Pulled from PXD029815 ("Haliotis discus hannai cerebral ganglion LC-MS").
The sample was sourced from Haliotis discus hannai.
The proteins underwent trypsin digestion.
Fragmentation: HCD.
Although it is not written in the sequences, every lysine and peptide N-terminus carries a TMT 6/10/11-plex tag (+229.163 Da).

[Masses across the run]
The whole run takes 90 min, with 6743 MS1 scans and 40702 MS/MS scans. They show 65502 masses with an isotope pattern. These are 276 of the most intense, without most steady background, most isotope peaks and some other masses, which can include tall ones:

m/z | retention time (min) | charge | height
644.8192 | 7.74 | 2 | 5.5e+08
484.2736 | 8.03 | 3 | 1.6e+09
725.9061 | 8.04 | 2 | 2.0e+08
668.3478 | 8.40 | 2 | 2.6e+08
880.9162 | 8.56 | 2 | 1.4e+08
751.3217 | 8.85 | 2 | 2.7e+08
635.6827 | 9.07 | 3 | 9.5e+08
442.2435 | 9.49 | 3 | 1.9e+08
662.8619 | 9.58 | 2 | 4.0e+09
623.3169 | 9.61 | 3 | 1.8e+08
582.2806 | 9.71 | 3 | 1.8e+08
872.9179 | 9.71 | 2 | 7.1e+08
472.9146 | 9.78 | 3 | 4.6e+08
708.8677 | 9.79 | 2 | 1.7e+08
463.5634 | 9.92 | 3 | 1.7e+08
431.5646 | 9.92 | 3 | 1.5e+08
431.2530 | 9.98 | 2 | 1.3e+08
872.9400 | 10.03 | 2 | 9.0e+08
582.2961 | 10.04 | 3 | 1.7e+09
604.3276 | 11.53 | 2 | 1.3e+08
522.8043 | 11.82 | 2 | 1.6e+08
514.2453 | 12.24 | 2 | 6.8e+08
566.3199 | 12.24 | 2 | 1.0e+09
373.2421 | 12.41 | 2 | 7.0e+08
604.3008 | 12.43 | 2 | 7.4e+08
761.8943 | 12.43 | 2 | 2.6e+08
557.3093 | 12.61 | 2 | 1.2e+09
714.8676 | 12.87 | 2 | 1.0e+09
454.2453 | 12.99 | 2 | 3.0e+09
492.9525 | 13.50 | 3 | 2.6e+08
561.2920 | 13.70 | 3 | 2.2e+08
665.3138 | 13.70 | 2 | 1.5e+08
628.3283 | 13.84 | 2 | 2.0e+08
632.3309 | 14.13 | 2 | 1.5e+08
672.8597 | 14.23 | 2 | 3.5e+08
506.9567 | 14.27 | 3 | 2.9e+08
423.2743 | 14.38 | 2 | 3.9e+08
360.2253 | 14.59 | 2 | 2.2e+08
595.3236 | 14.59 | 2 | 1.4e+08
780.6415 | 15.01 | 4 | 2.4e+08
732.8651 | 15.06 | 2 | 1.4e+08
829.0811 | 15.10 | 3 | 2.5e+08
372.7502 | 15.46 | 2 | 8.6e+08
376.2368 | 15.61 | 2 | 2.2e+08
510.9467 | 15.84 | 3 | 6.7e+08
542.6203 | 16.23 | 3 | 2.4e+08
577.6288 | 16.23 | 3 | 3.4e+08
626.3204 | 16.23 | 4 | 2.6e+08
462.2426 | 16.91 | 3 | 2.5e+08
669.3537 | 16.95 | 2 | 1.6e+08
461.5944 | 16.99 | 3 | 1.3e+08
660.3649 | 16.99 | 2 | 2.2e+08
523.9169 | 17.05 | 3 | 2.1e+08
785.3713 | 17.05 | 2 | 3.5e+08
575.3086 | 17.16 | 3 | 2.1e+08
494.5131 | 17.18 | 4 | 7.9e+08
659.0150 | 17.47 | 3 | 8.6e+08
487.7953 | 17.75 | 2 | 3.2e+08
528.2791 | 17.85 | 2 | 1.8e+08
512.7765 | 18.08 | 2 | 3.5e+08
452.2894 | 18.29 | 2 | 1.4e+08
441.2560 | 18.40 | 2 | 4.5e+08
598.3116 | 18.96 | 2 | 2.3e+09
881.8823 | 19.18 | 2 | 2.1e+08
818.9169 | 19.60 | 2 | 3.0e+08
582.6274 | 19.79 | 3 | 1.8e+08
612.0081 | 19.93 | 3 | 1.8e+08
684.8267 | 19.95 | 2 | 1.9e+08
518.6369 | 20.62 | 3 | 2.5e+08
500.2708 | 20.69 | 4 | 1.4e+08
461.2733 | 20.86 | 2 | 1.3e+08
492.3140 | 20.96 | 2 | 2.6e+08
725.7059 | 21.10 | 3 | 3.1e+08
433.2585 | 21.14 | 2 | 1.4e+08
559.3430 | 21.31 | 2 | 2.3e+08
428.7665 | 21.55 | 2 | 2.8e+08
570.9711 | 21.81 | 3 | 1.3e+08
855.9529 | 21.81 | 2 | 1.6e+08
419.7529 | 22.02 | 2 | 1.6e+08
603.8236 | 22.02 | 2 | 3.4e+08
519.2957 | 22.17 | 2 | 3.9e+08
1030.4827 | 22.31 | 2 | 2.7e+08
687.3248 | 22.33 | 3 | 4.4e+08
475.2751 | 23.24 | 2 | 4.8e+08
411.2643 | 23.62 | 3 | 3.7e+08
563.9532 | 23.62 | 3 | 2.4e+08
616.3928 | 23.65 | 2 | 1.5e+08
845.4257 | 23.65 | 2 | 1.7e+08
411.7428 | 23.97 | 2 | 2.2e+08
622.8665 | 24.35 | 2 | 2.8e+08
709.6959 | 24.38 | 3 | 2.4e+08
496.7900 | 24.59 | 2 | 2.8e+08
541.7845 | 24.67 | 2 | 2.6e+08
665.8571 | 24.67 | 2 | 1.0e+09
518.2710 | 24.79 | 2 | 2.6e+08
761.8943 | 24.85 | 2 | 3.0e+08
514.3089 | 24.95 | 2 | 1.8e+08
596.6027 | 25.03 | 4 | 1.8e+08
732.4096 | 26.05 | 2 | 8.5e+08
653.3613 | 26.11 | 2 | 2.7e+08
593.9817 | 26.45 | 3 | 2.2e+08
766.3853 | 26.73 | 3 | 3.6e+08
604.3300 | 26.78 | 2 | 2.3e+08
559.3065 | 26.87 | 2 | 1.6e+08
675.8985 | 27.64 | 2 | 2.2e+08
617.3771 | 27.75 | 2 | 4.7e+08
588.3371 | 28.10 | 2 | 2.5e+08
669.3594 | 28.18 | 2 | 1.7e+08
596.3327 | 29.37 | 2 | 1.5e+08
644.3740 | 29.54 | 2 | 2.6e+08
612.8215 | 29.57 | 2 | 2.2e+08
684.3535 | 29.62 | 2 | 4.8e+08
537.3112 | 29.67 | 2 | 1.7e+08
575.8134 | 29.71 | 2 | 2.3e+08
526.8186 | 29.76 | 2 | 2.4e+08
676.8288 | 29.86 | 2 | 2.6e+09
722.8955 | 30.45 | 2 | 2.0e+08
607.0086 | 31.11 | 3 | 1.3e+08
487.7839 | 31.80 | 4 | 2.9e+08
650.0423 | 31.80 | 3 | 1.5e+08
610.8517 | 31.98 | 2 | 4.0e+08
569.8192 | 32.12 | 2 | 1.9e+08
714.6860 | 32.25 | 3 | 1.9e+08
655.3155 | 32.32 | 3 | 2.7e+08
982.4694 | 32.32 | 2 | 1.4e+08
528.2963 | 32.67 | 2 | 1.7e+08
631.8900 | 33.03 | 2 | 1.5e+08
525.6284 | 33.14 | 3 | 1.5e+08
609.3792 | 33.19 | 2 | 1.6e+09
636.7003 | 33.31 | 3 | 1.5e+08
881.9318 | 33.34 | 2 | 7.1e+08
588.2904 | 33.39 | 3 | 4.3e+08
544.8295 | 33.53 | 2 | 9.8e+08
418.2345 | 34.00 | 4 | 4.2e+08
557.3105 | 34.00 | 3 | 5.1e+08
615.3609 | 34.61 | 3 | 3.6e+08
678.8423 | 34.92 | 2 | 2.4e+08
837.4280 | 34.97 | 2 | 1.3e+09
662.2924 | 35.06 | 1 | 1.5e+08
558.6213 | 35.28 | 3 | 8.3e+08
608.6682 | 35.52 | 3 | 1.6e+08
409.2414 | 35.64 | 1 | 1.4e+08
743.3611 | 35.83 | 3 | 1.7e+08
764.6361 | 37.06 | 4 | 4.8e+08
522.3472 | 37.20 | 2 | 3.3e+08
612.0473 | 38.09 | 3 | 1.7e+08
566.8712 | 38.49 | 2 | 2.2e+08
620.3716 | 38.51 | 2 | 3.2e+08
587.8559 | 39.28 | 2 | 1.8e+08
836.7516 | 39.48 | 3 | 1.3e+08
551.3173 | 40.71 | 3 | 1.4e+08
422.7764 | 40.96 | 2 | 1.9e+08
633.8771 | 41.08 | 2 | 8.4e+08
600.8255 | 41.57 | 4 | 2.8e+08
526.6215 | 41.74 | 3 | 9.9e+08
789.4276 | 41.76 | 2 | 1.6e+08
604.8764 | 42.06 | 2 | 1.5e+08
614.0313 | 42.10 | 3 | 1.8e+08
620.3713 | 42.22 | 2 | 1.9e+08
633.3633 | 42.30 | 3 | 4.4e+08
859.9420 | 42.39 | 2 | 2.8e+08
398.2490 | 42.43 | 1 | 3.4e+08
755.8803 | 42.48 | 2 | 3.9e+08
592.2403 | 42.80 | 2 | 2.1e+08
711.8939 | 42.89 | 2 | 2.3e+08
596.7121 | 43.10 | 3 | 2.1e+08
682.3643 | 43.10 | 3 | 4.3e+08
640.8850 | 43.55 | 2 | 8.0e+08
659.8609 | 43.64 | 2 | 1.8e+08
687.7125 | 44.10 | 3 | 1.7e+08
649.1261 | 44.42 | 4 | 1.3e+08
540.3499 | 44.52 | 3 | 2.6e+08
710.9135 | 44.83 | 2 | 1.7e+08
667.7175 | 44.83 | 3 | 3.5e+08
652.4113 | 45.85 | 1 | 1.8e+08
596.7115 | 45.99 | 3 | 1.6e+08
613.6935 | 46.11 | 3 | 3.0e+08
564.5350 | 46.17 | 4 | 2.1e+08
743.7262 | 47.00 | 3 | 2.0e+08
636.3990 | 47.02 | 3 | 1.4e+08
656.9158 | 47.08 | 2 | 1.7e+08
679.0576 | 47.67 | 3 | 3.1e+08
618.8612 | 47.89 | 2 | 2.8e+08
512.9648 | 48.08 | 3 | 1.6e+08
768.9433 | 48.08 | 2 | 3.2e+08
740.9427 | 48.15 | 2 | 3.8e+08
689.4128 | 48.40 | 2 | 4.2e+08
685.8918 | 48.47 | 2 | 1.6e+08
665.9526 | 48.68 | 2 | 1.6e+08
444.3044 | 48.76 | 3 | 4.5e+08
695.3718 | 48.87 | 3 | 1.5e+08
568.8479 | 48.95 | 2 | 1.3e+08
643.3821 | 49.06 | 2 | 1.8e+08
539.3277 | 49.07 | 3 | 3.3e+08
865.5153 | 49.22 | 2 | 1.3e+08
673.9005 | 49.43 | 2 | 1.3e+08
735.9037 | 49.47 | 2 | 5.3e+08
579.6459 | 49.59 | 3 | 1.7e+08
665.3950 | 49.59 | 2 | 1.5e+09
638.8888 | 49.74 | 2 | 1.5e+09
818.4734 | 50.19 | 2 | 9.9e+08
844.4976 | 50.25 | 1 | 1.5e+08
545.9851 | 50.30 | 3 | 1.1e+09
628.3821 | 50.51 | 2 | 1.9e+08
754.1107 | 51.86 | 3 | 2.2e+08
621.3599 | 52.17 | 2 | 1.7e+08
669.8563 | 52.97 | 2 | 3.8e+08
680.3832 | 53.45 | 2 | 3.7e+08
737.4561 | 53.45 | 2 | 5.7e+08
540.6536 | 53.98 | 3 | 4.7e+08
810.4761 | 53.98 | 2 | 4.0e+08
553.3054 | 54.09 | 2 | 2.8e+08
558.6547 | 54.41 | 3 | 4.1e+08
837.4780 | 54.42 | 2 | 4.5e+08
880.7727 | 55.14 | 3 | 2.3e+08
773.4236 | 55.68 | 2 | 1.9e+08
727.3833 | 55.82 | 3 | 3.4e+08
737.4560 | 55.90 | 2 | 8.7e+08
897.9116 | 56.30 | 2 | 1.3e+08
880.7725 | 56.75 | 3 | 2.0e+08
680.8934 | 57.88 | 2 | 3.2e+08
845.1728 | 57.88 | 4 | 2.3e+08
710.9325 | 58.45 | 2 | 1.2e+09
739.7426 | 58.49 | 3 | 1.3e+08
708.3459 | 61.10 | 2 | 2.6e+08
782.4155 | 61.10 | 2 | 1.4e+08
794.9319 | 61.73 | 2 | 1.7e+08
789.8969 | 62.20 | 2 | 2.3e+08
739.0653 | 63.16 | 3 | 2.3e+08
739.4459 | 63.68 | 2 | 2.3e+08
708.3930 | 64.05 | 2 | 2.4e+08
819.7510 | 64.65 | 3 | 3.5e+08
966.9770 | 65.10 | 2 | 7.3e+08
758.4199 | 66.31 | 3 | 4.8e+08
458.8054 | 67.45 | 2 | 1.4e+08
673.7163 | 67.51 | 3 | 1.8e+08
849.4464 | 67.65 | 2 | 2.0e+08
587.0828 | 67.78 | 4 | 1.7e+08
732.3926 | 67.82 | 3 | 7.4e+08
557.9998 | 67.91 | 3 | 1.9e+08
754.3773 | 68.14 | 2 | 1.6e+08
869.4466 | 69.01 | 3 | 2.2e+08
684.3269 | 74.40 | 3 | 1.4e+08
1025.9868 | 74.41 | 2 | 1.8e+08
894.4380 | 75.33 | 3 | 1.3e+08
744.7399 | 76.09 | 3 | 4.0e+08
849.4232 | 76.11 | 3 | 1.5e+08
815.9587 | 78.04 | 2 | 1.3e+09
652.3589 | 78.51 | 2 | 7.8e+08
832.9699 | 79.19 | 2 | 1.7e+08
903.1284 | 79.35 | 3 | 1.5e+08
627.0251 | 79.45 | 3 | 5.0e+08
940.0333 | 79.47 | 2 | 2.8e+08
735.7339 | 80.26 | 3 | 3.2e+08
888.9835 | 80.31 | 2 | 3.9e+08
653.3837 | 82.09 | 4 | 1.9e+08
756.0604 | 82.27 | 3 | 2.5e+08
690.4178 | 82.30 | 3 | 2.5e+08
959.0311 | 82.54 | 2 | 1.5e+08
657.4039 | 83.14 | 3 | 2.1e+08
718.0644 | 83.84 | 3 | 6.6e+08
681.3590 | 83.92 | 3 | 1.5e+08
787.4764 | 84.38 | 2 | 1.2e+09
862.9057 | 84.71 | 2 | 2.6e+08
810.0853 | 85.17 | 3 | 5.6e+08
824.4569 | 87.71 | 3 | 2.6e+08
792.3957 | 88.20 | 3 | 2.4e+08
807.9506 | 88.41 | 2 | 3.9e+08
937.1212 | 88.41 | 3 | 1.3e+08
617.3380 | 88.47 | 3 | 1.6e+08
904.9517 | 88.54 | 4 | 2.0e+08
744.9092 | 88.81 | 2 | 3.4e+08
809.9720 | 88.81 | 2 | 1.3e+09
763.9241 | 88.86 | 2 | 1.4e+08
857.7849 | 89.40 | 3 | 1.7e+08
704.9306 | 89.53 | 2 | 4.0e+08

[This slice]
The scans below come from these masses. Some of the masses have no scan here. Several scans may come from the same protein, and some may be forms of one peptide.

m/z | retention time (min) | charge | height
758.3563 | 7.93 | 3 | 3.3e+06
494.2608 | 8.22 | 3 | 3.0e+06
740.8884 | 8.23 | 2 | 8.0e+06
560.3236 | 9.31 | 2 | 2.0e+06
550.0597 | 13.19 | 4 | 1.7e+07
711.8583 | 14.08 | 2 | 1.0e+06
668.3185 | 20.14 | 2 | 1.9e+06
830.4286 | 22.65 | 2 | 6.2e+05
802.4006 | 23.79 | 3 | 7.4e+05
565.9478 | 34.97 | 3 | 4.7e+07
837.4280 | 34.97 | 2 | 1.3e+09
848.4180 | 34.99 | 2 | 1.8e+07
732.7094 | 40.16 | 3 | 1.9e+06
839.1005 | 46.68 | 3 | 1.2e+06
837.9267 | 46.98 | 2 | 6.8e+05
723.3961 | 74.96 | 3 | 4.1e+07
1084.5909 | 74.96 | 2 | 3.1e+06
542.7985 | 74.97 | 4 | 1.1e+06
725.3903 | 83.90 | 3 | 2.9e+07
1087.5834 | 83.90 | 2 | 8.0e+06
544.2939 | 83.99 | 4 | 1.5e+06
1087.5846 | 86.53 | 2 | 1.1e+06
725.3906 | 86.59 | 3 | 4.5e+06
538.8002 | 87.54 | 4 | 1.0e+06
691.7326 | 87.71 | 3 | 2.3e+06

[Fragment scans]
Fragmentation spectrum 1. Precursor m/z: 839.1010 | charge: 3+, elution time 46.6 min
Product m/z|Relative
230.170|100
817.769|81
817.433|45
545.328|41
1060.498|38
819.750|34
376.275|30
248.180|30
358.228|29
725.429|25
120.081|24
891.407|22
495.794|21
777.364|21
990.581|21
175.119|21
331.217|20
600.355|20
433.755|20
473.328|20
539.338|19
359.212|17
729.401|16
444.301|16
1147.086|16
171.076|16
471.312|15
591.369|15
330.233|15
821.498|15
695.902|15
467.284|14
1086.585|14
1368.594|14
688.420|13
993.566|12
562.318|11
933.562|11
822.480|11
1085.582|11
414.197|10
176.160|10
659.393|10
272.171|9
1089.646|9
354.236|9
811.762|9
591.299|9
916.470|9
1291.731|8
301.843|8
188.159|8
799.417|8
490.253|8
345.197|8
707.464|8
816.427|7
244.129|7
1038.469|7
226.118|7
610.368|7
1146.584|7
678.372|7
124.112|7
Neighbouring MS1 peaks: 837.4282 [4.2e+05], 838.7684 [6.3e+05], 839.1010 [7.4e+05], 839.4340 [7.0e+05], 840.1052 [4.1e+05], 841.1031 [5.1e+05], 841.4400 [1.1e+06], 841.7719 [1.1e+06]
Peptide candidates:
- QIEESEDVANLTM[Oxidation]NKYR picked at isotope +1 - 95%
Peak identities:
175.119 → y1
678.372 → y9++
358.228 → b1
471.312 → b2
600.355 → b3
729.401 → b4
816.427 → b5
1060.498 → b7
993.566 → y6-CH4SO
1291.731 → y9-CH4SO
330.233 → a1
817.433 → prec-CH4SO+++
230.170 → cleaved tag
817.769 → prec-CH4SO+++ isotope

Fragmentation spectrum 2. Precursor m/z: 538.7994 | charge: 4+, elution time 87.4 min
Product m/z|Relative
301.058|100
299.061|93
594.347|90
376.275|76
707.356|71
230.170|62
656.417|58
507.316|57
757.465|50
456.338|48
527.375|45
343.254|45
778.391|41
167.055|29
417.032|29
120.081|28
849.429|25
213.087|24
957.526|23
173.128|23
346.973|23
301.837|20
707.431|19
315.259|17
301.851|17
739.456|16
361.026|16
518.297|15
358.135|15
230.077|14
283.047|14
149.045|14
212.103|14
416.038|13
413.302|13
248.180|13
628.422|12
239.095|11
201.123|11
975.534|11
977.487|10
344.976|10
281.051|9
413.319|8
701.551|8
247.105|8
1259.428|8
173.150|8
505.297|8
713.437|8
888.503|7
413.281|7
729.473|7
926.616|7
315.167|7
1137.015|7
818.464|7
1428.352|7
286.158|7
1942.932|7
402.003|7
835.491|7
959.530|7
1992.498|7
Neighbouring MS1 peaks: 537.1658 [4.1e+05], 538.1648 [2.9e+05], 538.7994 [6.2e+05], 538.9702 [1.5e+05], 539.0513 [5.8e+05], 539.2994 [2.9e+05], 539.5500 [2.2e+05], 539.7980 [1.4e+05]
Peptide candidates:
- ILAETMSINDQLSMK - 99%
Peak identities:
376.275 → y1
507.316 → y2
594.347 → y3
707.431 → y4
835.491 → y5
343.254 → b1
456.338 → b2
527.375 → b3
656.417 → b4
757.465 → b5
888.503 → b6
975.534 → b7
818.464 → y5-NH3
739.456 → b5-H2O
957.526 → b7-H2O
315.259 → a1
628.422 → a4
729.473 → a5
315.167 → int. SIN
358.135 → int. NDQ
230.170 → cleaved tag

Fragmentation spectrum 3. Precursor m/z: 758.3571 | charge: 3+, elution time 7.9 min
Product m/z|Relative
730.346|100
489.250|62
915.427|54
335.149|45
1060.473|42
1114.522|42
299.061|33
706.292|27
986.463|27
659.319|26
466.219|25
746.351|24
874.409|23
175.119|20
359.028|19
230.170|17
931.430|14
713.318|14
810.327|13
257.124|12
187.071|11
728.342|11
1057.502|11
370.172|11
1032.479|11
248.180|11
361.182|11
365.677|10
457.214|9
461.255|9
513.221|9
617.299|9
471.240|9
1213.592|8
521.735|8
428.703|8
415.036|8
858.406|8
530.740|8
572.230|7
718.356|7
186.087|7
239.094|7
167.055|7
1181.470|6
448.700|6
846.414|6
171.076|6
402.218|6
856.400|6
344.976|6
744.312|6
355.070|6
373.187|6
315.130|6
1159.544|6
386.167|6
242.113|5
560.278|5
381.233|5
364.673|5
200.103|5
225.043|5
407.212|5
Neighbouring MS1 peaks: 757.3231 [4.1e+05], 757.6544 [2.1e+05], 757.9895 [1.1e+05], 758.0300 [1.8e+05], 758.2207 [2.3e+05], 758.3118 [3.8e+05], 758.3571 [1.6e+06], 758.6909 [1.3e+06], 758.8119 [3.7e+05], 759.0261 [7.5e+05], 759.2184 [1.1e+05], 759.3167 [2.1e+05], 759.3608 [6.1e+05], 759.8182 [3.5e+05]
Peptide candidates:
- DGSP[Oxidation]GSQGEVGAAGQP[Oxidation]GAQGER - 70%
- something else - 30%
Peak identities:
175.119 → y1
361.182 → y3
560.278 → y5
617.299 → y6
730.346 → y7
365.677 → y7++
858.406 → y8
915.427 → y9
986.463 → y10
1057.502 → y11
1114.522 → y12
1213.592 → y13
402.218 → b2
489.250 → b3
659.319 → b5
746.351 → b6
874.409 → b7
931.430 → b8
1060.473 → b9
1159.544 → b10
713.318 → y7-NH3
471.240 → b3-H2O
728.342 → b6-H2O
856.400 → b7-H2O
461.255 → a3
718.356 → a6
846.414 → a7
1032.479 → a9
171.076 → int. P[Oxidation]G
186.087 → int. QG
187.071 → int. GE
200.103 → int. AQ
242.113 → int. QP[Oxidation]
257.124 → int. AGQ
315.130 → int. QGE
370.172 → int. AGQP[Oxidation]
386.167 → int. P[Oxidation]GSQ
572.230 → int. P[Oxidation]GSQGE
230.170 → cleaved tag

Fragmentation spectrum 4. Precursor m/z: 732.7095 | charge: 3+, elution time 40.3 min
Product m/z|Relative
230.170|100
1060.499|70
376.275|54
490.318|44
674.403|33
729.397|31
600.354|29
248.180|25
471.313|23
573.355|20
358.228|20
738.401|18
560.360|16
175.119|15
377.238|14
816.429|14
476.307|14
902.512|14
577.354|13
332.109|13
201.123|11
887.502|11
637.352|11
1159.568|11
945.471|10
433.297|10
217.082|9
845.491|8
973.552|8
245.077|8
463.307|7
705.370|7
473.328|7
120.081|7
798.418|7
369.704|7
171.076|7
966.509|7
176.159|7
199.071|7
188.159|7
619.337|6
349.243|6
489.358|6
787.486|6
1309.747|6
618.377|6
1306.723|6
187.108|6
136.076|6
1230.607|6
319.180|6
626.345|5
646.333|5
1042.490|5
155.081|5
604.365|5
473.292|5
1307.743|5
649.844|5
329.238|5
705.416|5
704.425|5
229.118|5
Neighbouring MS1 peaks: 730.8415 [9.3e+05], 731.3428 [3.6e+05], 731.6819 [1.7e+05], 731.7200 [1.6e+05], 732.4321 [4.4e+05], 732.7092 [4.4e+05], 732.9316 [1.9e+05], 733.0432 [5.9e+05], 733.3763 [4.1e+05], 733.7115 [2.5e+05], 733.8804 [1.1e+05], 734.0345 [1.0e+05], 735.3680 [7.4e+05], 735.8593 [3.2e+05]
Peptide candidates:
- QIEESEDVAN[Deamidated]LTM[Oxidation]NK - 95%
Peak identities:
376.275 → y1
490.318 → y2
637.352 → y3
319.180 → y3++
738.401 → y4
369.704 → y4++
966.509 → y6
358.228 → b1
471.313 → b2
600.354 → b3
729.397 → b4
816.429 → b5
945.471 → b6
1060.499 → b7
1159.568 → b8
1230.607 → b9
473.292 → y2-NH3
573.355 → y3-CH4SO
674.403 → y4-CH4SO
787.486 → y5-CH4SO
902.512 → y6-CH4SO
973.552 → y7-CH4SO
798.418 → b5-H2O
1042.490 → b7-H2O
199.071 → int. ES-H2O
201.123 → int. N[Deamidated]L-CO
217.082 → int. ES
229.118 → int. N[Deamidated]L
245.077 → int. ED
332.109 → int. SED
230.170 → cleaved tag

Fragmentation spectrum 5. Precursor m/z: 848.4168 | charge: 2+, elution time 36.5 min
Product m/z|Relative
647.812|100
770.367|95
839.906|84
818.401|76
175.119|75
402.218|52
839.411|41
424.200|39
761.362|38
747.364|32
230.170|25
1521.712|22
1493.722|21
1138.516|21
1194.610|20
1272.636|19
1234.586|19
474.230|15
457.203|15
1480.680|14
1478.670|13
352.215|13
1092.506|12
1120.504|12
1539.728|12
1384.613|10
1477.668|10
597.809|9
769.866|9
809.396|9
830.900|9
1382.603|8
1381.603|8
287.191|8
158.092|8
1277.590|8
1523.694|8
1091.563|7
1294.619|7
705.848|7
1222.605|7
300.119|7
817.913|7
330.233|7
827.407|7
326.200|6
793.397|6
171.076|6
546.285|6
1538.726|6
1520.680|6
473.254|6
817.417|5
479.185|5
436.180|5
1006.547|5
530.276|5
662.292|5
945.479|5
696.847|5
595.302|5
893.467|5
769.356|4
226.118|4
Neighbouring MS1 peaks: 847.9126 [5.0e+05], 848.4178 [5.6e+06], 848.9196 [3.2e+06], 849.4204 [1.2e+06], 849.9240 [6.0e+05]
Peptide candidates: no confident match

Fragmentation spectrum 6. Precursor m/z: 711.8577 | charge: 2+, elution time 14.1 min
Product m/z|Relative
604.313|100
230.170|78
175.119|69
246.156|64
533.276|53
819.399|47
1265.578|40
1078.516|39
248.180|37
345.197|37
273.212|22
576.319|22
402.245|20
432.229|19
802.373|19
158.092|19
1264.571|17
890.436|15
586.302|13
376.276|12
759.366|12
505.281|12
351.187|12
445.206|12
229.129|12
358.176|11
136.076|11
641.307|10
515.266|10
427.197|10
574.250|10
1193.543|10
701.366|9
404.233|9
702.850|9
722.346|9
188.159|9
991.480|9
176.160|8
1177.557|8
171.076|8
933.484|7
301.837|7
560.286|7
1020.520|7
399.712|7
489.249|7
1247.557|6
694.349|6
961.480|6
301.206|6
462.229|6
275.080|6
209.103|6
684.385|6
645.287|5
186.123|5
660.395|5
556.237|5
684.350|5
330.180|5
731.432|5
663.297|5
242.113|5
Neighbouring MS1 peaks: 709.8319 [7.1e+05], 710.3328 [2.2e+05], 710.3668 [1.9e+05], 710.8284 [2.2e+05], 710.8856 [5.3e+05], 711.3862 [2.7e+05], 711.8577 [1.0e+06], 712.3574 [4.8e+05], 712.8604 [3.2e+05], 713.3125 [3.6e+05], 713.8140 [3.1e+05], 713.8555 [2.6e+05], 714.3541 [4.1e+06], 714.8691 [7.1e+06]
Peptide candidates:
- DSTAPPYSEAR - 99%
Peak identities:
175.119 → y1
246.156 → y2
462.229 → y4
722.346 → y6
819.399 → y7
890.436 → y8
991.480 → y9
1078.516 → y10
345.197 → b1
432.229 → b2
533.276 → b3
604.313 → b4
701.366 → b5
961.480 → b7
1177.557 → b9
158.092 → y1-NH3
229.129 → y2-NH3
358.176 → y3-NH3
445.206 → y4-NH3
802.373 → y7-NH3
515.266 → b3-H2O
586.302 → b4-H2O
404.233 → a2
505.281 → a3
576.319 → a4
933.484 → a7
702.850 → prec-H2O++
574.250 → int. PPYSE
645.287 → int. PPYSEA
136.076 → immonium Y
230.170 → cleaved tag

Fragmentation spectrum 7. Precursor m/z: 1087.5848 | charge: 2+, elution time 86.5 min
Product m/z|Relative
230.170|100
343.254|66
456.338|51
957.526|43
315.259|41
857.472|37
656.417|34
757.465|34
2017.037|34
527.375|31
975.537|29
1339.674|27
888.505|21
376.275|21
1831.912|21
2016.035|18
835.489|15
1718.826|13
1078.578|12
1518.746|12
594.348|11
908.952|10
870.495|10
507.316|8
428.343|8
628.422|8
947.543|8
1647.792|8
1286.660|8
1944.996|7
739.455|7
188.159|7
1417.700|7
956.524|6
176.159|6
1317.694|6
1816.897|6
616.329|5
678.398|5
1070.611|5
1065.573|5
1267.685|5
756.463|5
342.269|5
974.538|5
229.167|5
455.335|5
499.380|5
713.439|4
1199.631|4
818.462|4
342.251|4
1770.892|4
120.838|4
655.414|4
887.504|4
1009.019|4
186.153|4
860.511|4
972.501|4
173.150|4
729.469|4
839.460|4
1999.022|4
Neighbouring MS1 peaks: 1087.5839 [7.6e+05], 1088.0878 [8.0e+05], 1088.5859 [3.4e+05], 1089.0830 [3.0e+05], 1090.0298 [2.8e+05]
Compared with scan 2, the neutral mass is about 21.99 Da heavier. Shared peaks include that scan's b4, b5, b6, b7, y1, y2, y3 and y5.
Peptide candidates:
- ILAETMSINDQLSMK with a sodium ion in place of a proton (+21.982 Da); the site is not settled - 90%
Peak identities:
376.275 → y1
507.316 → y2
594.348 → y3
835.489 → y5
972.501 → y6
1199.631 → y8
1286.660 → y9
1417.700 → y10
1518.746 → y11
1647.792 → y12
1718.826 → y13
1831.912 → y14
343.254 → b1
456.338 → b2
527.375 → b3
656.417 → b4
757.465 → b5
888.505 → b6
975.537 → b7
1339.674 → b10
818.462 → y5-NH3
739.455 → b5-H2O
870.495 → b6-H2O
957.526 → b7-H2O
1070.611 → b8-H2O
315.259 → a1
428.343 → a2
499.380 → a3
628.422 → a4
729.469 → a5
860.511 → a6
947.543 → a7
1078.578 → prec-H2O++
230.170 → cleaved tag

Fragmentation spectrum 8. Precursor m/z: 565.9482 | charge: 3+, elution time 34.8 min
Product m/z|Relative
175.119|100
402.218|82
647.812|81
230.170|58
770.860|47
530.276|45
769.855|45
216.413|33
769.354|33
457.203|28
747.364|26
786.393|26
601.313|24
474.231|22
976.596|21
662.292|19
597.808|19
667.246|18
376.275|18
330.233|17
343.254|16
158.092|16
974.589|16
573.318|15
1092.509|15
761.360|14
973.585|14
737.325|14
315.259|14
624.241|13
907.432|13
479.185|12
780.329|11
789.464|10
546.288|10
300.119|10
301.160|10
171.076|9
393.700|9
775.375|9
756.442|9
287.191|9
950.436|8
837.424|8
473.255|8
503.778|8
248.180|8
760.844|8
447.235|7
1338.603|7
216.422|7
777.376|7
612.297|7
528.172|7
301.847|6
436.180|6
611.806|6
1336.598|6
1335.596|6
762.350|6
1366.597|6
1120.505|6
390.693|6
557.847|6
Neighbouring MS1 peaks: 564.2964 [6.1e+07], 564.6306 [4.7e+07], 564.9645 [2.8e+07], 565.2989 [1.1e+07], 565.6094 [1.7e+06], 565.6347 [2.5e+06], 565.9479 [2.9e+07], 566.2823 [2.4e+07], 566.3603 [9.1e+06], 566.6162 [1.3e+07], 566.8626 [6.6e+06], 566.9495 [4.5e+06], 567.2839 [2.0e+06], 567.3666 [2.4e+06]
Peptide candidates: no reliable match

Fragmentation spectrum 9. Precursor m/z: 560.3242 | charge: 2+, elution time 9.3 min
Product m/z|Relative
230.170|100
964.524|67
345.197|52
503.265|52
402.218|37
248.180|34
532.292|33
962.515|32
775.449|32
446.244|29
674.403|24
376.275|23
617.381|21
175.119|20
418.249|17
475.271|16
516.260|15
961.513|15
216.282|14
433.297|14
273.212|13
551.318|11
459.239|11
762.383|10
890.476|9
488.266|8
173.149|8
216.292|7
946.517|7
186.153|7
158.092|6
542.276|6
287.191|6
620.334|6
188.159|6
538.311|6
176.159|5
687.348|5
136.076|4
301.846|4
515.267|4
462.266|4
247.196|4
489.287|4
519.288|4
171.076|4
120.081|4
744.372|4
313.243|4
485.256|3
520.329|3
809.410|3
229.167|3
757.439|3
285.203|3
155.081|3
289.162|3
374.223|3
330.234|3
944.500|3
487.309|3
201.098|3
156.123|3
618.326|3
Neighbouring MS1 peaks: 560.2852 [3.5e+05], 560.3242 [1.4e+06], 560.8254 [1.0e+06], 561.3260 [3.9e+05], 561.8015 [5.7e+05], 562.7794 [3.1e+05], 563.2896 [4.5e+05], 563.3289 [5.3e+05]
Peptide candidates:
- DTGPSGK - 99%
Peak identities:
376.275 → y1
433.297 → y2
520.329 → y3
617.381 → y4
674.403 → y5
775.449 → y6
345.197 → b1
446.244 → b2
503.265 → b3
687.348 → b5
744.372 → b6
757.439 → y6-H2O
485.256 → b3-H2O
418.249 → a2
475.271 → a3
551.318 → prec-H2O++
230.170 → cleaved tag

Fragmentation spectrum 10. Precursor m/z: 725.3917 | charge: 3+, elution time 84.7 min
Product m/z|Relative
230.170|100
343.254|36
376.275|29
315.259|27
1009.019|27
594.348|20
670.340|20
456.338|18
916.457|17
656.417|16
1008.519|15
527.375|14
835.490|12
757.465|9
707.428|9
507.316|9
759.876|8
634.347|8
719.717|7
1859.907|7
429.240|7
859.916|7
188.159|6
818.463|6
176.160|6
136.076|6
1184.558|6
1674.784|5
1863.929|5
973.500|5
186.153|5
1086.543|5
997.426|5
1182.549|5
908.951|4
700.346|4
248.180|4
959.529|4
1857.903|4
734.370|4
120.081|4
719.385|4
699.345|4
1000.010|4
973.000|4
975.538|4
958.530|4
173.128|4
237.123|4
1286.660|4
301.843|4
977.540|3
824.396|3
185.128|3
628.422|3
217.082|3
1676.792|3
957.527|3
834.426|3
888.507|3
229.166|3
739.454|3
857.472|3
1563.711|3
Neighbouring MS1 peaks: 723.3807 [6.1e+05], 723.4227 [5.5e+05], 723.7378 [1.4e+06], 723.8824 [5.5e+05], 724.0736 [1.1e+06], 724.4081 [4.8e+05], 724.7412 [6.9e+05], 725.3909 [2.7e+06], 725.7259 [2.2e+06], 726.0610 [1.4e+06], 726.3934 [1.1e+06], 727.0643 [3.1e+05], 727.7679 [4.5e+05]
Same neutral mass as scan 7, in a different charge state, but 2 min earlier. Shared peaks include scan 7's b5, b6, b7, y1, y2, y3, y5 and y9.
Peptide candidates:
- ILAETMSINDQLSMK, carrying a sodium ion in place of a proton (+21.982 Da) at an undetermined site - 90%
Peak identities:
376.275 → y1
507.316 → y2
594.348 → y3
707.428 → y4
835.490 → y5
1086.543 → y7
1286.660 → y9
759.876 → y11++
824.396 → y12++
859.916 → y13++
916.457 → y14++
343.254 → b1
456.338 → b2
527.375 → b3
656.417 → b4
757.465 → b5
888.507 → b6
975.538 → b7
818.463 → y5-NH3
700.346 → y10-H2O++
739.454 → b5-H2O
957.527 → b7-H2O
315.259 → a1
628.422 → a4
719.385 → prec-H2O+++
719.717 → prec-NH3+++
185.128 → int. LA
230.170 → cleaved tag
958.530 → b7-H2O isotope
959.529 → b7-H2O 2nd isotope

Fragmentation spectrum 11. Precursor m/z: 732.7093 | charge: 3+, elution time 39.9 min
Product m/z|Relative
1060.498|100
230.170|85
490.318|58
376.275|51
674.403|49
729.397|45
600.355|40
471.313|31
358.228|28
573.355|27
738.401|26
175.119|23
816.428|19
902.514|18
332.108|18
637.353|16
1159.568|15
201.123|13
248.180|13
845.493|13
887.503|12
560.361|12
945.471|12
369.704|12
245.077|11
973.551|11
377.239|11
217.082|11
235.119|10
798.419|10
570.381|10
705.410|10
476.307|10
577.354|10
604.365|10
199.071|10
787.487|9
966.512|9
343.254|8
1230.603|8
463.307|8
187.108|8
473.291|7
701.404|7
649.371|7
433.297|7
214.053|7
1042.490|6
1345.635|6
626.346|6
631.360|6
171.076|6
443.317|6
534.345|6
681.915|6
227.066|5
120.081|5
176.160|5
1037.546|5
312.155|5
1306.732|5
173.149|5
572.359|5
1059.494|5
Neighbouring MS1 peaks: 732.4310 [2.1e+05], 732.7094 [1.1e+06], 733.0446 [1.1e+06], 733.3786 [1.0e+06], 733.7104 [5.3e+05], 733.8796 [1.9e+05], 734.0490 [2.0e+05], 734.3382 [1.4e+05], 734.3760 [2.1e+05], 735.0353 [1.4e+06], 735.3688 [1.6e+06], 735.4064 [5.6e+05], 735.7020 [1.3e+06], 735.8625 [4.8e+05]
Same precursor as scan 4 and at about the same time. Shared peaks include scan 4's b8, b9, y1, y2, y3, y4, y4++ and y6.
Peptide candidates:
- QIEESEDVAN[Deamidated]LTM[Oxidation]NK - 99%
Peak identities:
376.275 → y1
490.318 → y2
637.353 → y3
738.401 → y4
369.704 → y4++
966.512 → y6
1037.546 → y7
358.228 → b1
471.313 → b2
600.355 → b3
729.397 → b4
816.428 → b5
945.471 → b6
1060.498 → b7
1159.568 → b8
1230.603 → b9
1345.635 → b10
473.291 → y2-NH3
573.355 → y3-CH4SO
674.403 → y4-CH4SO
787.487 → y5-CH4SO
902.514 → y6-CH4SO
973.551 → y7-CH4SO
798.419 → b5-H2O
1042.490 → b7-H2O
443.317 → a2
572.359 → a3
701.404 → a4
199.071 → int. ES-H2O
217.082 → int. ES
227.066 → int. ED-H2O
245.077 → int. ED
332.108 → int. SED
230.170 → cleaved tag

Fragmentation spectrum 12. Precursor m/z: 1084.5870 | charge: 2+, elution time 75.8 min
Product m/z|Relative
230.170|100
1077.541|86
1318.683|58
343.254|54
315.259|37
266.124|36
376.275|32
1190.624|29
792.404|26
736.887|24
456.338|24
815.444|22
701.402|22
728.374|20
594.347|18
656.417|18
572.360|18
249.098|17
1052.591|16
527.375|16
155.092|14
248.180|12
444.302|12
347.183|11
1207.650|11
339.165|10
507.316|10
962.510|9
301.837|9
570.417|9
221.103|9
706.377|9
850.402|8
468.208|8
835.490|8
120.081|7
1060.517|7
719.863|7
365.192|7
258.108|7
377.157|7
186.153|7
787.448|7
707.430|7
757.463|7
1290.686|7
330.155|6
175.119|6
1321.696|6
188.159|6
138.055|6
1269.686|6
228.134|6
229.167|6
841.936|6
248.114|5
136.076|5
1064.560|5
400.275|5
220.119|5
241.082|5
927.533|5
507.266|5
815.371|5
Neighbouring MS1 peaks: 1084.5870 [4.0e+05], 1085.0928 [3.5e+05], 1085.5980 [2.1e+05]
Against scan 2, the neutral mass is about 15.99 Da heavier. Recurring here: scan 2's b3, b4, b5, y1, y2, y3, y4 and y5.
Peptide candidates:
- ILAETM[Oxidation]SINDQLSMK - 99%
Peak identities:
376.275 → y1
507.316 → y2
594.347 → y3
707.430 → y4
835.490 → y5
1064.560 → y7
343.254 → b1
456.338 → b2
527.375 → b3
656.417 → b4
757.463 → b5
927.533 → b7-CH4SO
1269.686 → b10-CH4SO
315.259 → a1
1052.591 → prec-CH4SO++
230.170 → cleaved tag

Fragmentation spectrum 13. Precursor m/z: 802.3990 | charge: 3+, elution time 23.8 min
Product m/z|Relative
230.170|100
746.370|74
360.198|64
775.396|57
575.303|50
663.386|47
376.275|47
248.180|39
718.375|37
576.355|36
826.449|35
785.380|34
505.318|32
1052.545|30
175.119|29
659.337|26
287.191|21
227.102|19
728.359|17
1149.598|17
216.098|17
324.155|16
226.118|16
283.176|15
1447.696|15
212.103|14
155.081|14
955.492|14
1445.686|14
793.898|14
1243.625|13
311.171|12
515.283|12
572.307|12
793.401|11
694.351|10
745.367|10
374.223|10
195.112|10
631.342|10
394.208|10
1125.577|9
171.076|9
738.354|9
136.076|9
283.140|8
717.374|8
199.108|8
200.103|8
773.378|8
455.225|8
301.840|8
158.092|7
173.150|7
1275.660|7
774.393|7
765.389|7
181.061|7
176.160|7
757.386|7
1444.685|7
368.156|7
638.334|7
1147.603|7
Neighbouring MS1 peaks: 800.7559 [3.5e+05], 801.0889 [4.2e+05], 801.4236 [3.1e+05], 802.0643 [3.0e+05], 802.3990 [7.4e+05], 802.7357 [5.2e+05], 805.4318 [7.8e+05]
Peptide candidates:
- GPMGSSGAPGNNGAAGQPGQPGRPG - 75%
- something else - 25%
Peak identities:
765.389 → y8
287.191 → b1
515.283 → b3
572.307 → b4
659.337 → b5
746.370 → b6
155.081 → y2-H2O
728.359 → b6-H2O
785.380 → b7-H2O
631.342 → a5
718.375 → a6
200.103 → int. GAA
216.098 → int. SGA
226.118 → int. GAP
283.140 → int. GQP
230.170 → cleaved tag

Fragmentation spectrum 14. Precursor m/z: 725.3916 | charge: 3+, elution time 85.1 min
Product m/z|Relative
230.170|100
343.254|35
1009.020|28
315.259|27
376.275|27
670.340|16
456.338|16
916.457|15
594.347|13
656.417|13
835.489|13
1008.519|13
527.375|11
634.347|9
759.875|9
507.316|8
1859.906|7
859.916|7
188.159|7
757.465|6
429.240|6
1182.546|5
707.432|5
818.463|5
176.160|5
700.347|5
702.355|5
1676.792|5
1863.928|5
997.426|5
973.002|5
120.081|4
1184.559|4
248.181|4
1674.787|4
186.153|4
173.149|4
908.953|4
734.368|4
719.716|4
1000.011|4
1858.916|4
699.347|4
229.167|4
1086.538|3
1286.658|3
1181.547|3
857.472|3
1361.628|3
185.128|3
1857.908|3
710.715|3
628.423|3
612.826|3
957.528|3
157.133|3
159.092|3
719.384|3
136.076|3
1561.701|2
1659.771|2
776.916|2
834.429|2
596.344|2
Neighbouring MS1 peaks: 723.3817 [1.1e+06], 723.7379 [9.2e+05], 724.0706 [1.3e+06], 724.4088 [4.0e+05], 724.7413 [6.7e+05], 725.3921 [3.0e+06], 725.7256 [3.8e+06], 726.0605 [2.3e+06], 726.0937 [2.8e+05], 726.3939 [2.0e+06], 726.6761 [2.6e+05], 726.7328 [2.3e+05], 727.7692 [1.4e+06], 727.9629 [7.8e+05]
Same precursor as scan 10 and at about the same time. Recurring here: scan 10's y3, y4, y5, y7, y9, y11++, y13++ and y14++.
Peptide candidates:
- ILAETMSINDQLSMK plus a sodium ion in place of a proton (+21.982 Da), site not determined - 90%
Peak identities:
376.275 → y1
507.316 → y2
594.347 → y3
707.432 → y4
835.489 → y5
1086.538 → y7
1286.658 → y9
759.875 → y11++
859.916 → y13++
916.457 → y14++
343.254 → b1
456.338 → b2
527.375 → b3
656.417 → b4
757.465 → b5
818.463 → y5-NH3
700.347 → y10-H2O++
957.528 → b7-H2O
315.259 → a1
628.423 → a4
719.384 → prec-H2O+++
719.716 → prec-NH3+++
157.133 → int. LA-CO
185.128 → int. LA
230.170 → cleaved tag

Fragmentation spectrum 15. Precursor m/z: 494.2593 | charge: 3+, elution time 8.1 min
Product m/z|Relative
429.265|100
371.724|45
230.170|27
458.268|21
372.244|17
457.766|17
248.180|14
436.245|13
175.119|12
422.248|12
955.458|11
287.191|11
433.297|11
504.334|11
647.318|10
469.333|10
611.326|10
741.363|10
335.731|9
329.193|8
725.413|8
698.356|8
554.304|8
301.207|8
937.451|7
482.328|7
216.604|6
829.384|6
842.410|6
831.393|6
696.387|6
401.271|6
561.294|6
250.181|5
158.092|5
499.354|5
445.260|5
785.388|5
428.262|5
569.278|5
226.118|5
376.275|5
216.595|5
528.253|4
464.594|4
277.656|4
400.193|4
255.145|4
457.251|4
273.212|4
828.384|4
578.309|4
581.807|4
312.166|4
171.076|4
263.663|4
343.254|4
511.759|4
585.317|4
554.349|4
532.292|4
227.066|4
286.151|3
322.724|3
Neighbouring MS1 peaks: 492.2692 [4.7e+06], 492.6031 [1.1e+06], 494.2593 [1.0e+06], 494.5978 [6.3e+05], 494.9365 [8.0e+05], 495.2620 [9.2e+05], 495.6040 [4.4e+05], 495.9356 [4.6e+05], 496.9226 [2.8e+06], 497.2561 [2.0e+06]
Peptide candidates:
- AAGPP[Oxidation]GSSGPQGPR - 90%
Peak identities:
175.119 → y1
329.193 → y3
457.251 → y4
554.304 → y5
277.656 → y5++
611.326 → y6
698.356 → y7
785.388 → y8
842.410 → y9
955.458 → y10
301.207 → b1
372.244 → b2
429.265 → b3
696.387 → b6
158.092 → y1-NH3
255.145 → y2-NH3
312.166 → y3-NH3
937.451 → y10-H2O
273.212 → a1
401.271 → a3
226.118 → int. AGP
230.170 → cleaved tag

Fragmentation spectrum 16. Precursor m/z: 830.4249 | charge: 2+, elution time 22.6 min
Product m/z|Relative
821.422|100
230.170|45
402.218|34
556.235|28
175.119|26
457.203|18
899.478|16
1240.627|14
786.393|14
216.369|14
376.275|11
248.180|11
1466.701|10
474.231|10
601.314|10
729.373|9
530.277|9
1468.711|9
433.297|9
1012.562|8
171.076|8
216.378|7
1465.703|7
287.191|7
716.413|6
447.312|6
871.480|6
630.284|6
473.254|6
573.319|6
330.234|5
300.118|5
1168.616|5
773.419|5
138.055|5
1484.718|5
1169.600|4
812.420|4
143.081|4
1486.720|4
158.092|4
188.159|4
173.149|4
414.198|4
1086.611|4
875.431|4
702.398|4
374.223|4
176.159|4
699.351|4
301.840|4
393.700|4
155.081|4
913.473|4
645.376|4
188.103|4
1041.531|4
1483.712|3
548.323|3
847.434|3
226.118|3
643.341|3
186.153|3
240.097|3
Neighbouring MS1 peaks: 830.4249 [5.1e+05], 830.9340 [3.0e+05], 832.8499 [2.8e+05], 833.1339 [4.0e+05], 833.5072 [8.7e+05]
Peptide candidates:
- GDAGAQGLIGMPGER picked at isotope +2 - 90%
Peak identities:
175.119 → y1
287.191 → b1
402.218 → b2
473.254 → b3
530.277 → b4
601.314 → b5
729.373 → b6
786.393 → b7
899.478 → b8
1012.562 → b9
158.092 → y1-NH3
1466.701 → b14-NH3
374.223 → a2
573.319 → a5
871.480 → a8
230.170 → cleaved tag

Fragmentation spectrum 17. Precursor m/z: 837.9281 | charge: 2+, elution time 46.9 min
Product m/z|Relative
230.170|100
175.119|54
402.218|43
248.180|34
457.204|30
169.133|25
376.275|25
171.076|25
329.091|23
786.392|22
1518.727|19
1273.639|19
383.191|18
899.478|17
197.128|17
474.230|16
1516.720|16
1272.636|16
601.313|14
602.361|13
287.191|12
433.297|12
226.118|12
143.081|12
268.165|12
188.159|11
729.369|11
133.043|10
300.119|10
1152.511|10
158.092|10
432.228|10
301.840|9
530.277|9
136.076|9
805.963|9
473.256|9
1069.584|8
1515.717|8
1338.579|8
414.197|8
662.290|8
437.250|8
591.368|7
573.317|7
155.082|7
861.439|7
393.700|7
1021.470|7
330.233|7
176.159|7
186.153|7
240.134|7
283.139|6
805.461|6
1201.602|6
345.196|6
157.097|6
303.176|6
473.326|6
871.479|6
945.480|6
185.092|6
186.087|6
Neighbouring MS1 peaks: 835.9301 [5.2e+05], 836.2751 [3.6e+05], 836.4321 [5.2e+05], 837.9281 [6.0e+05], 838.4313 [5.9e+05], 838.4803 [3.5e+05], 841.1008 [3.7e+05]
Peptide candidates:
- GDAGAQGLIGMP[Oxidation]GER picked at isotope +1 - 99%
Peak identities:
175.119 → y1
474.230 → y4
662.290 → y6
945.480 → y9
1201.602 → y12
1272.636 → y13
287.191 → b1
402.218 → b2
473.256 → b3
530.277 → b4
601.313 → b5
729.369 → b6
786.392 → b7
899.478 → b8
1069.584 → b10
158.092 → y1-NH3
457.204 → y4-NH3
573.317 → a5
871.479 → a8
300.119 → int. P[Oxidation]GE
230.170 → cleaved tag
1273.639 → y13 isotope

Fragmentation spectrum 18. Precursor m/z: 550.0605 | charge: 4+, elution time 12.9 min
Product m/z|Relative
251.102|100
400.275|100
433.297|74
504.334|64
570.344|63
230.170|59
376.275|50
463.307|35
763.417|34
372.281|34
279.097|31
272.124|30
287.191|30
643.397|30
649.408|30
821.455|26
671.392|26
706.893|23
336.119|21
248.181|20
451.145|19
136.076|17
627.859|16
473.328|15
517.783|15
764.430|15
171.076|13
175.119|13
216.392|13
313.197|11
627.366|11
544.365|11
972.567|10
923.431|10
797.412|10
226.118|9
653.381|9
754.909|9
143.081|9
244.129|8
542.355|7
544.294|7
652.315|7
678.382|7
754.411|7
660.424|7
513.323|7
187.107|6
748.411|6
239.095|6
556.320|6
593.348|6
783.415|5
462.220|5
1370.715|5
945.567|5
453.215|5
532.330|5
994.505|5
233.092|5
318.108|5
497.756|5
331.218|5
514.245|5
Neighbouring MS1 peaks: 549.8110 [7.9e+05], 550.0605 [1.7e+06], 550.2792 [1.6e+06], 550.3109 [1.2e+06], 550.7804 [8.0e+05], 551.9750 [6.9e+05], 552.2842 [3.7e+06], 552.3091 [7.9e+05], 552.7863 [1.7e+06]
Peptide candidates:
- GLPGTPGMSGRPGAAGVAGK picked at isotope +1 - 85%
- something else - 15%
Peak identities:
376.275 → y1
433.297 → y2
504.334 → y3
660.424 → y5
287.191 → b1
400.275 → b2
643.397 → y5-NH3
372.281 → a2
226.118 → int. PGA
230.170 → cleaved tag

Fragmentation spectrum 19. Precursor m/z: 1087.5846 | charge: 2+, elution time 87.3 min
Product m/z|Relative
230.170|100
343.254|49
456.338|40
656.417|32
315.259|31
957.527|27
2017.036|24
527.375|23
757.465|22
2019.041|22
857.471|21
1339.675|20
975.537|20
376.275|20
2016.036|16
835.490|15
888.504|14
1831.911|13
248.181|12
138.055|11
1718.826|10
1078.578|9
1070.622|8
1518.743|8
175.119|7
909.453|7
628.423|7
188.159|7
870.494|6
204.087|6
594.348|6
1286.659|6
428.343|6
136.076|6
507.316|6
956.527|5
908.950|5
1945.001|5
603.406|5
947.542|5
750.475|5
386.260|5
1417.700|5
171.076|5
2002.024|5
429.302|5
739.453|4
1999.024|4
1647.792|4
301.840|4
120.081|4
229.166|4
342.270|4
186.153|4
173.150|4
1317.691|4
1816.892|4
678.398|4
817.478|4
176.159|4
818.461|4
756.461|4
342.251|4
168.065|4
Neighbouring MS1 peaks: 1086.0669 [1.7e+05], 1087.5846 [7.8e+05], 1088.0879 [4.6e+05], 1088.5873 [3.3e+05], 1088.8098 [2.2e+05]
The same precursor as scan 7. Recurring here: that scan's y3, y5, y9, y10, y11, y12, y13 and y14.
Peptide candidates:
- ILAETMSINDQLSMK plus a sodium ion in place of a proton (+21.982 Da), site not determined - 90%
Peak identities:
376.275 → y1
507.316 → y2
594.348 → y3
835.490 → y5
1286.659 → y9
1417.700 → y10
1518.743 → y11
1647.792 → y12
1718.826 → y13
1831.911 → y14
343.254 → b1
456.338 → b2
527.375 → b3
656.417 → b4
757.465 → b5
888.504 → b6
975.537 → b7
1339.675 → b10
817.478 → y5-H2O
818.461 → y5-NH3
739.453 → b5-H2O
870.494 → b6-H2O
957.527 → b7-H2O
315.259 → a1
428.343 → a2
628.423 → a4
947.542 → a7
1078.578 → prec-H2O++
230.170 → cleaved tag

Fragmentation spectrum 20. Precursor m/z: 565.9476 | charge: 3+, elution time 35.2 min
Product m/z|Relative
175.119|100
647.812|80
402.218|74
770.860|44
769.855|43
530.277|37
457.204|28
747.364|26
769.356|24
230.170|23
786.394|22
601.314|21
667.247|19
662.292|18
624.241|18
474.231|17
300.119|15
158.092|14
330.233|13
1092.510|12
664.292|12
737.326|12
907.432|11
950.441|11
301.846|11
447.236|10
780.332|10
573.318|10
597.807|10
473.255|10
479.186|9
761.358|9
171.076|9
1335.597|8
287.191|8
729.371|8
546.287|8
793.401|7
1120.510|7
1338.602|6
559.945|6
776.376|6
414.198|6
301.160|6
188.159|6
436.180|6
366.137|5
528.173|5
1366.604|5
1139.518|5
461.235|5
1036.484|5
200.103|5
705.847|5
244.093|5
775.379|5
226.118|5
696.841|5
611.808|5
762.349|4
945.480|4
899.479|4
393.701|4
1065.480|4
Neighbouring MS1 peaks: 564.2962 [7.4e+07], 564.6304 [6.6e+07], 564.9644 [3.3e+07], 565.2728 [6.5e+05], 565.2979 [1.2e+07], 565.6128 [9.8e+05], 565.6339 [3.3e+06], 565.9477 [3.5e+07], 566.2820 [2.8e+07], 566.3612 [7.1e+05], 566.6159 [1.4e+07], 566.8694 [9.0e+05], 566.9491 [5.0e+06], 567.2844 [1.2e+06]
Peptide candidates: no reliable match

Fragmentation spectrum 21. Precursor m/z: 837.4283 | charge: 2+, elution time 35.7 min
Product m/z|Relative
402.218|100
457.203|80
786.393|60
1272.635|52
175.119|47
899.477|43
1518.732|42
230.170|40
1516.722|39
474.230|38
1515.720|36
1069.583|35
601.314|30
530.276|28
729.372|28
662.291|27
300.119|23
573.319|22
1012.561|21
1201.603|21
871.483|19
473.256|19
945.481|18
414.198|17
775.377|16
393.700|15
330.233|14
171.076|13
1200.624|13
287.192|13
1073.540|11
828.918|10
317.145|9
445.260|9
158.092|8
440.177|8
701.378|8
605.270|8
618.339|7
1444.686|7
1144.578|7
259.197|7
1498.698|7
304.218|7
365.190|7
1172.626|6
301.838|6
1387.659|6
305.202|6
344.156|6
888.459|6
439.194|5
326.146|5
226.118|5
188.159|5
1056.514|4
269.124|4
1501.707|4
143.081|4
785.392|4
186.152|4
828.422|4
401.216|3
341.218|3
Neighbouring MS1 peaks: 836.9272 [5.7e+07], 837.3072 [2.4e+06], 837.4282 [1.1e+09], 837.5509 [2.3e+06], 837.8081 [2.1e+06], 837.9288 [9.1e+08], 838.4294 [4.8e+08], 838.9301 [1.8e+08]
Peptide candidates:
- GDAGAQGLIGMP[Oxidation]GER - 99%
Peak identities:
175.119 → y1
474.230 → y4
605.270 → y5
662.291 → y6
775.377 → y7
888.459 → y8
945.481 → y9
1073.540 → y10
1144.578 → y11
1201.603 → y12
1272.635 → y13
1387.659 → y14
287.192 → b1
402.218 → b2
473.256 → b3
530.276 → b4
601.314 → b5
729.372 → b6
786.393 → b7
899.477 → b8
1012.561 → b9
1069.583 → b10
1200.624 → b11
158.092 → y1-NH3
344.156 → y3-NH3
457.203 → y4-NH3
1056.514 → y10-NH3
259.197 → a1
445.260 → a3
573.319 → a5
701.378 → a6
871.483 → a8
1172.626 → a11
828.422 → prec-H2O++
828.918 → prec-NH3++
143.081 → int. P[Oxidation]G-CO
171.076 → int. P[Oxidation]G
300.119 → int. P[Oxidation]GE
341.218 → int. GLIG
230.170 → cleaved tag

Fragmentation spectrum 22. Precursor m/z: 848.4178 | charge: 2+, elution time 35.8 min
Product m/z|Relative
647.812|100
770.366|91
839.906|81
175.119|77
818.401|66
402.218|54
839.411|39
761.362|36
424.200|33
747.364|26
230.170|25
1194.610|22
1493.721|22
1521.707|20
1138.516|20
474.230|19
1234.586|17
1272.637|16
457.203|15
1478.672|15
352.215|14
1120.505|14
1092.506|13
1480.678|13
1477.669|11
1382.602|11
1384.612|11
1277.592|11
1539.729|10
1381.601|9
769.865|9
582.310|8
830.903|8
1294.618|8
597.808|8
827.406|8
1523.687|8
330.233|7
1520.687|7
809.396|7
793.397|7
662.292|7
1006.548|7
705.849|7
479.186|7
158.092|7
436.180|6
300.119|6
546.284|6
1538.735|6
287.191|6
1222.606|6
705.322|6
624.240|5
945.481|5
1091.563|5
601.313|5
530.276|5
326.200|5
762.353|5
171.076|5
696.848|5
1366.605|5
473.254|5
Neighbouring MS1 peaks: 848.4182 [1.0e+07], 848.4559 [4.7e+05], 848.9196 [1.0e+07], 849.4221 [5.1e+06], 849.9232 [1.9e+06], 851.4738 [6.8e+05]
Peptide candidates: no peptide assigned

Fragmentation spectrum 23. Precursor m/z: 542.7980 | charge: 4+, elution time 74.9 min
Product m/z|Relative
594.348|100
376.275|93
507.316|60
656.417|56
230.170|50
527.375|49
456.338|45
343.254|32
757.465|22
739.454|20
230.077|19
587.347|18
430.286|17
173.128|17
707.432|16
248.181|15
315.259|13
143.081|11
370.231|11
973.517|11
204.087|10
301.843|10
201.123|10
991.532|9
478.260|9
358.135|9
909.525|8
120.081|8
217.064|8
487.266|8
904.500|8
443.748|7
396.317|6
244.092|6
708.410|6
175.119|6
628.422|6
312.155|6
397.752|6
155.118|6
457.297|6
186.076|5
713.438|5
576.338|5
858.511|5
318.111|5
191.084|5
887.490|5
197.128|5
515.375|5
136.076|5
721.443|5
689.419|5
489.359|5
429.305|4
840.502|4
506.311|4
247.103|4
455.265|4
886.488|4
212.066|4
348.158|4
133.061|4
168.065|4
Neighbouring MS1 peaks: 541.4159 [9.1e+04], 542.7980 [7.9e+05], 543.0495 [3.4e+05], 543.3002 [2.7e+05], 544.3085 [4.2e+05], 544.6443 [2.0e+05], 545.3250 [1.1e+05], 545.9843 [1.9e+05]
Same neutral mass as scan 12, in a different charge state. The peaks in common include that scan's b2, b3, b4, b5, y1, y2, y3 and y4.
Peptide candidates:
- ILAETM[Oxidation]SINDQLSMK - 99%
Peak identities:
376.275 → y1
507.316 → y2
594.348 → y3
707.432 → y4
343.254 → b1
456.338 → b2
527.375 → b3
656.417 → b4
757.465 → b5
904.500 → b6
991.532 → b7
576.338 → y3-H2O
689.419 → y4-H2O
739.454 → b5-H2O
840.502 → b6-CH4SO
886.488 → b6-H2O
973.517 → b7-H2O
315.259 → a1
628.422 → a4
173.128 → int. SI-CO
201.123 → int. SI
230.077 → int. ND
244.092 → int. DQ
348.158 → int. M[Oxidation]SI
358.135 → int. NDQ
230.170 → cleaved tag

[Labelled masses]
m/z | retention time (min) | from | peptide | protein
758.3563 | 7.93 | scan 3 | DGSP[Oxidation]GSQGEVGAAGQP[Oxidation]GAQGER (uncertain) | Type I collagen (A0A3G1ZIU1), if the peptide is right
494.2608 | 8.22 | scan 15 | AAGPP[Oxidation]GSSGPQGPR | Type I collagen (A0A3G1ZIU1)
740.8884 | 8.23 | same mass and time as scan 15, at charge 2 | AAGPP[Oxidation]GSSGPQGPR | Type I collagen (A0A3G1ZIU1)
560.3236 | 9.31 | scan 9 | DTGPSGK | Type I collagen (A0A3G1ZIU1)
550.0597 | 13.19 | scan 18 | GLPGTPGMSGRPGAAGVAGK picked at isotope +1 | Type I collagen (A0A3G1ZIU1)
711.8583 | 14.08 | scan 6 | DSTAPPYSEAR | EF1A
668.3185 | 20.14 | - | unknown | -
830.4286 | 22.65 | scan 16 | GDAGAQGLIGMPGER picked at isotope +2 | Type I collagen (A0A3G1ZIU1)
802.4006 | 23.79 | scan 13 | GPMGSSGAPGNNGAAGQPGQPGRPG (uncertain) | Type I collagen (A0A3G1ZIU1), if the peptide is right
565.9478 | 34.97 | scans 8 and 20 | unknown | -
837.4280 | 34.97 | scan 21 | GDAGAQGLIGMP[Oxidation]GER | Type I collagen (A0A3G1ZIU1)
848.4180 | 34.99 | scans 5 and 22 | unknown | -
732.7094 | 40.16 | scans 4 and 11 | QIEESEDVAN[Deamidated]LTM[Oxidation]NK | Paramyosin (A0A286QYA2)
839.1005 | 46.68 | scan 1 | QIEESEDVANLTM[Oxidation]NKYR picked at isotope +1 | Paramyosin (A0A286QYA2)
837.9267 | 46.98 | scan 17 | GDAGAQGLIGMP[Oxidation]GER picked at isotope +1 | Type I collagen (A0A3G1ZIU1)
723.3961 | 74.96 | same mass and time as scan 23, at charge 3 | ILAETM[Oxidation]SINDQLSMK | Paramyosin (A0A286QYA2)
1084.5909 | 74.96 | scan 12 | ILAETM[Oxidation]SINDQLSMK | Paramyosin (A0A286QYA2)
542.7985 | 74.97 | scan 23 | ILAETM[Oxidation]SINDQLSMK | Paramyosin (A0A286QYA2)
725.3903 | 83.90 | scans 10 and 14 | ILAETMSINDQLSMK plus a sodium ion in place of a proton (+21.982 Da), site not determined | Paramyosin (A0A286QYA2)
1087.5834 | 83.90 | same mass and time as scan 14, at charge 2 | ILAETMSINDQLSMK plus a sodium ion in place of a proton (+21.982 Da), site not determined | Paramyosin (A0A286QYA2)
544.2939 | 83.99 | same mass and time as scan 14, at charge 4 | ILAETMSINDQLSMK with a sodium ion in place of a proton (+21.982 Da) (unlocalised) | Paramyosin (A0A286QYA2)
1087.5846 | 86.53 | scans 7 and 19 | ILAETMSINDQLSMK + a sodium ion in place of a proton (+21.982 Da) (site open) | Paramyosin (A0A286QYA2)
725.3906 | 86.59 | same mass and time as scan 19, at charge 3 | ILAETMSINDQLSMK, carrying a sodium ion in place of a proton (+21.982 Da) at an undetermined site | Paramyosin (A0A286QYA2)
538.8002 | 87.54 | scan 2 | ILAETMSINDQLSMK | Paramyosin (A0A286QYA2)
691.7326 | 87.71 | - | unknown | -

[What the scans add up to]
- Scans 1, 2, 4, 7, 10, 11, 12, 14, 19 and 23: 3 peptides of Paramyosin (A0A286QYA2, Haliotis discus). These scans cover residues 783-797 and 804-820 of its 860 residues.
- Scans 9, 15, 16, 17, 18 and 21: 4 peptides of Type I collagen (A0A3G1ZIU1, Haliotis discus). These scans cover residues 227-240, 424-443, 524-530 and 655-669 of its 1378 residues. Scans 3 and 13 may belong here too.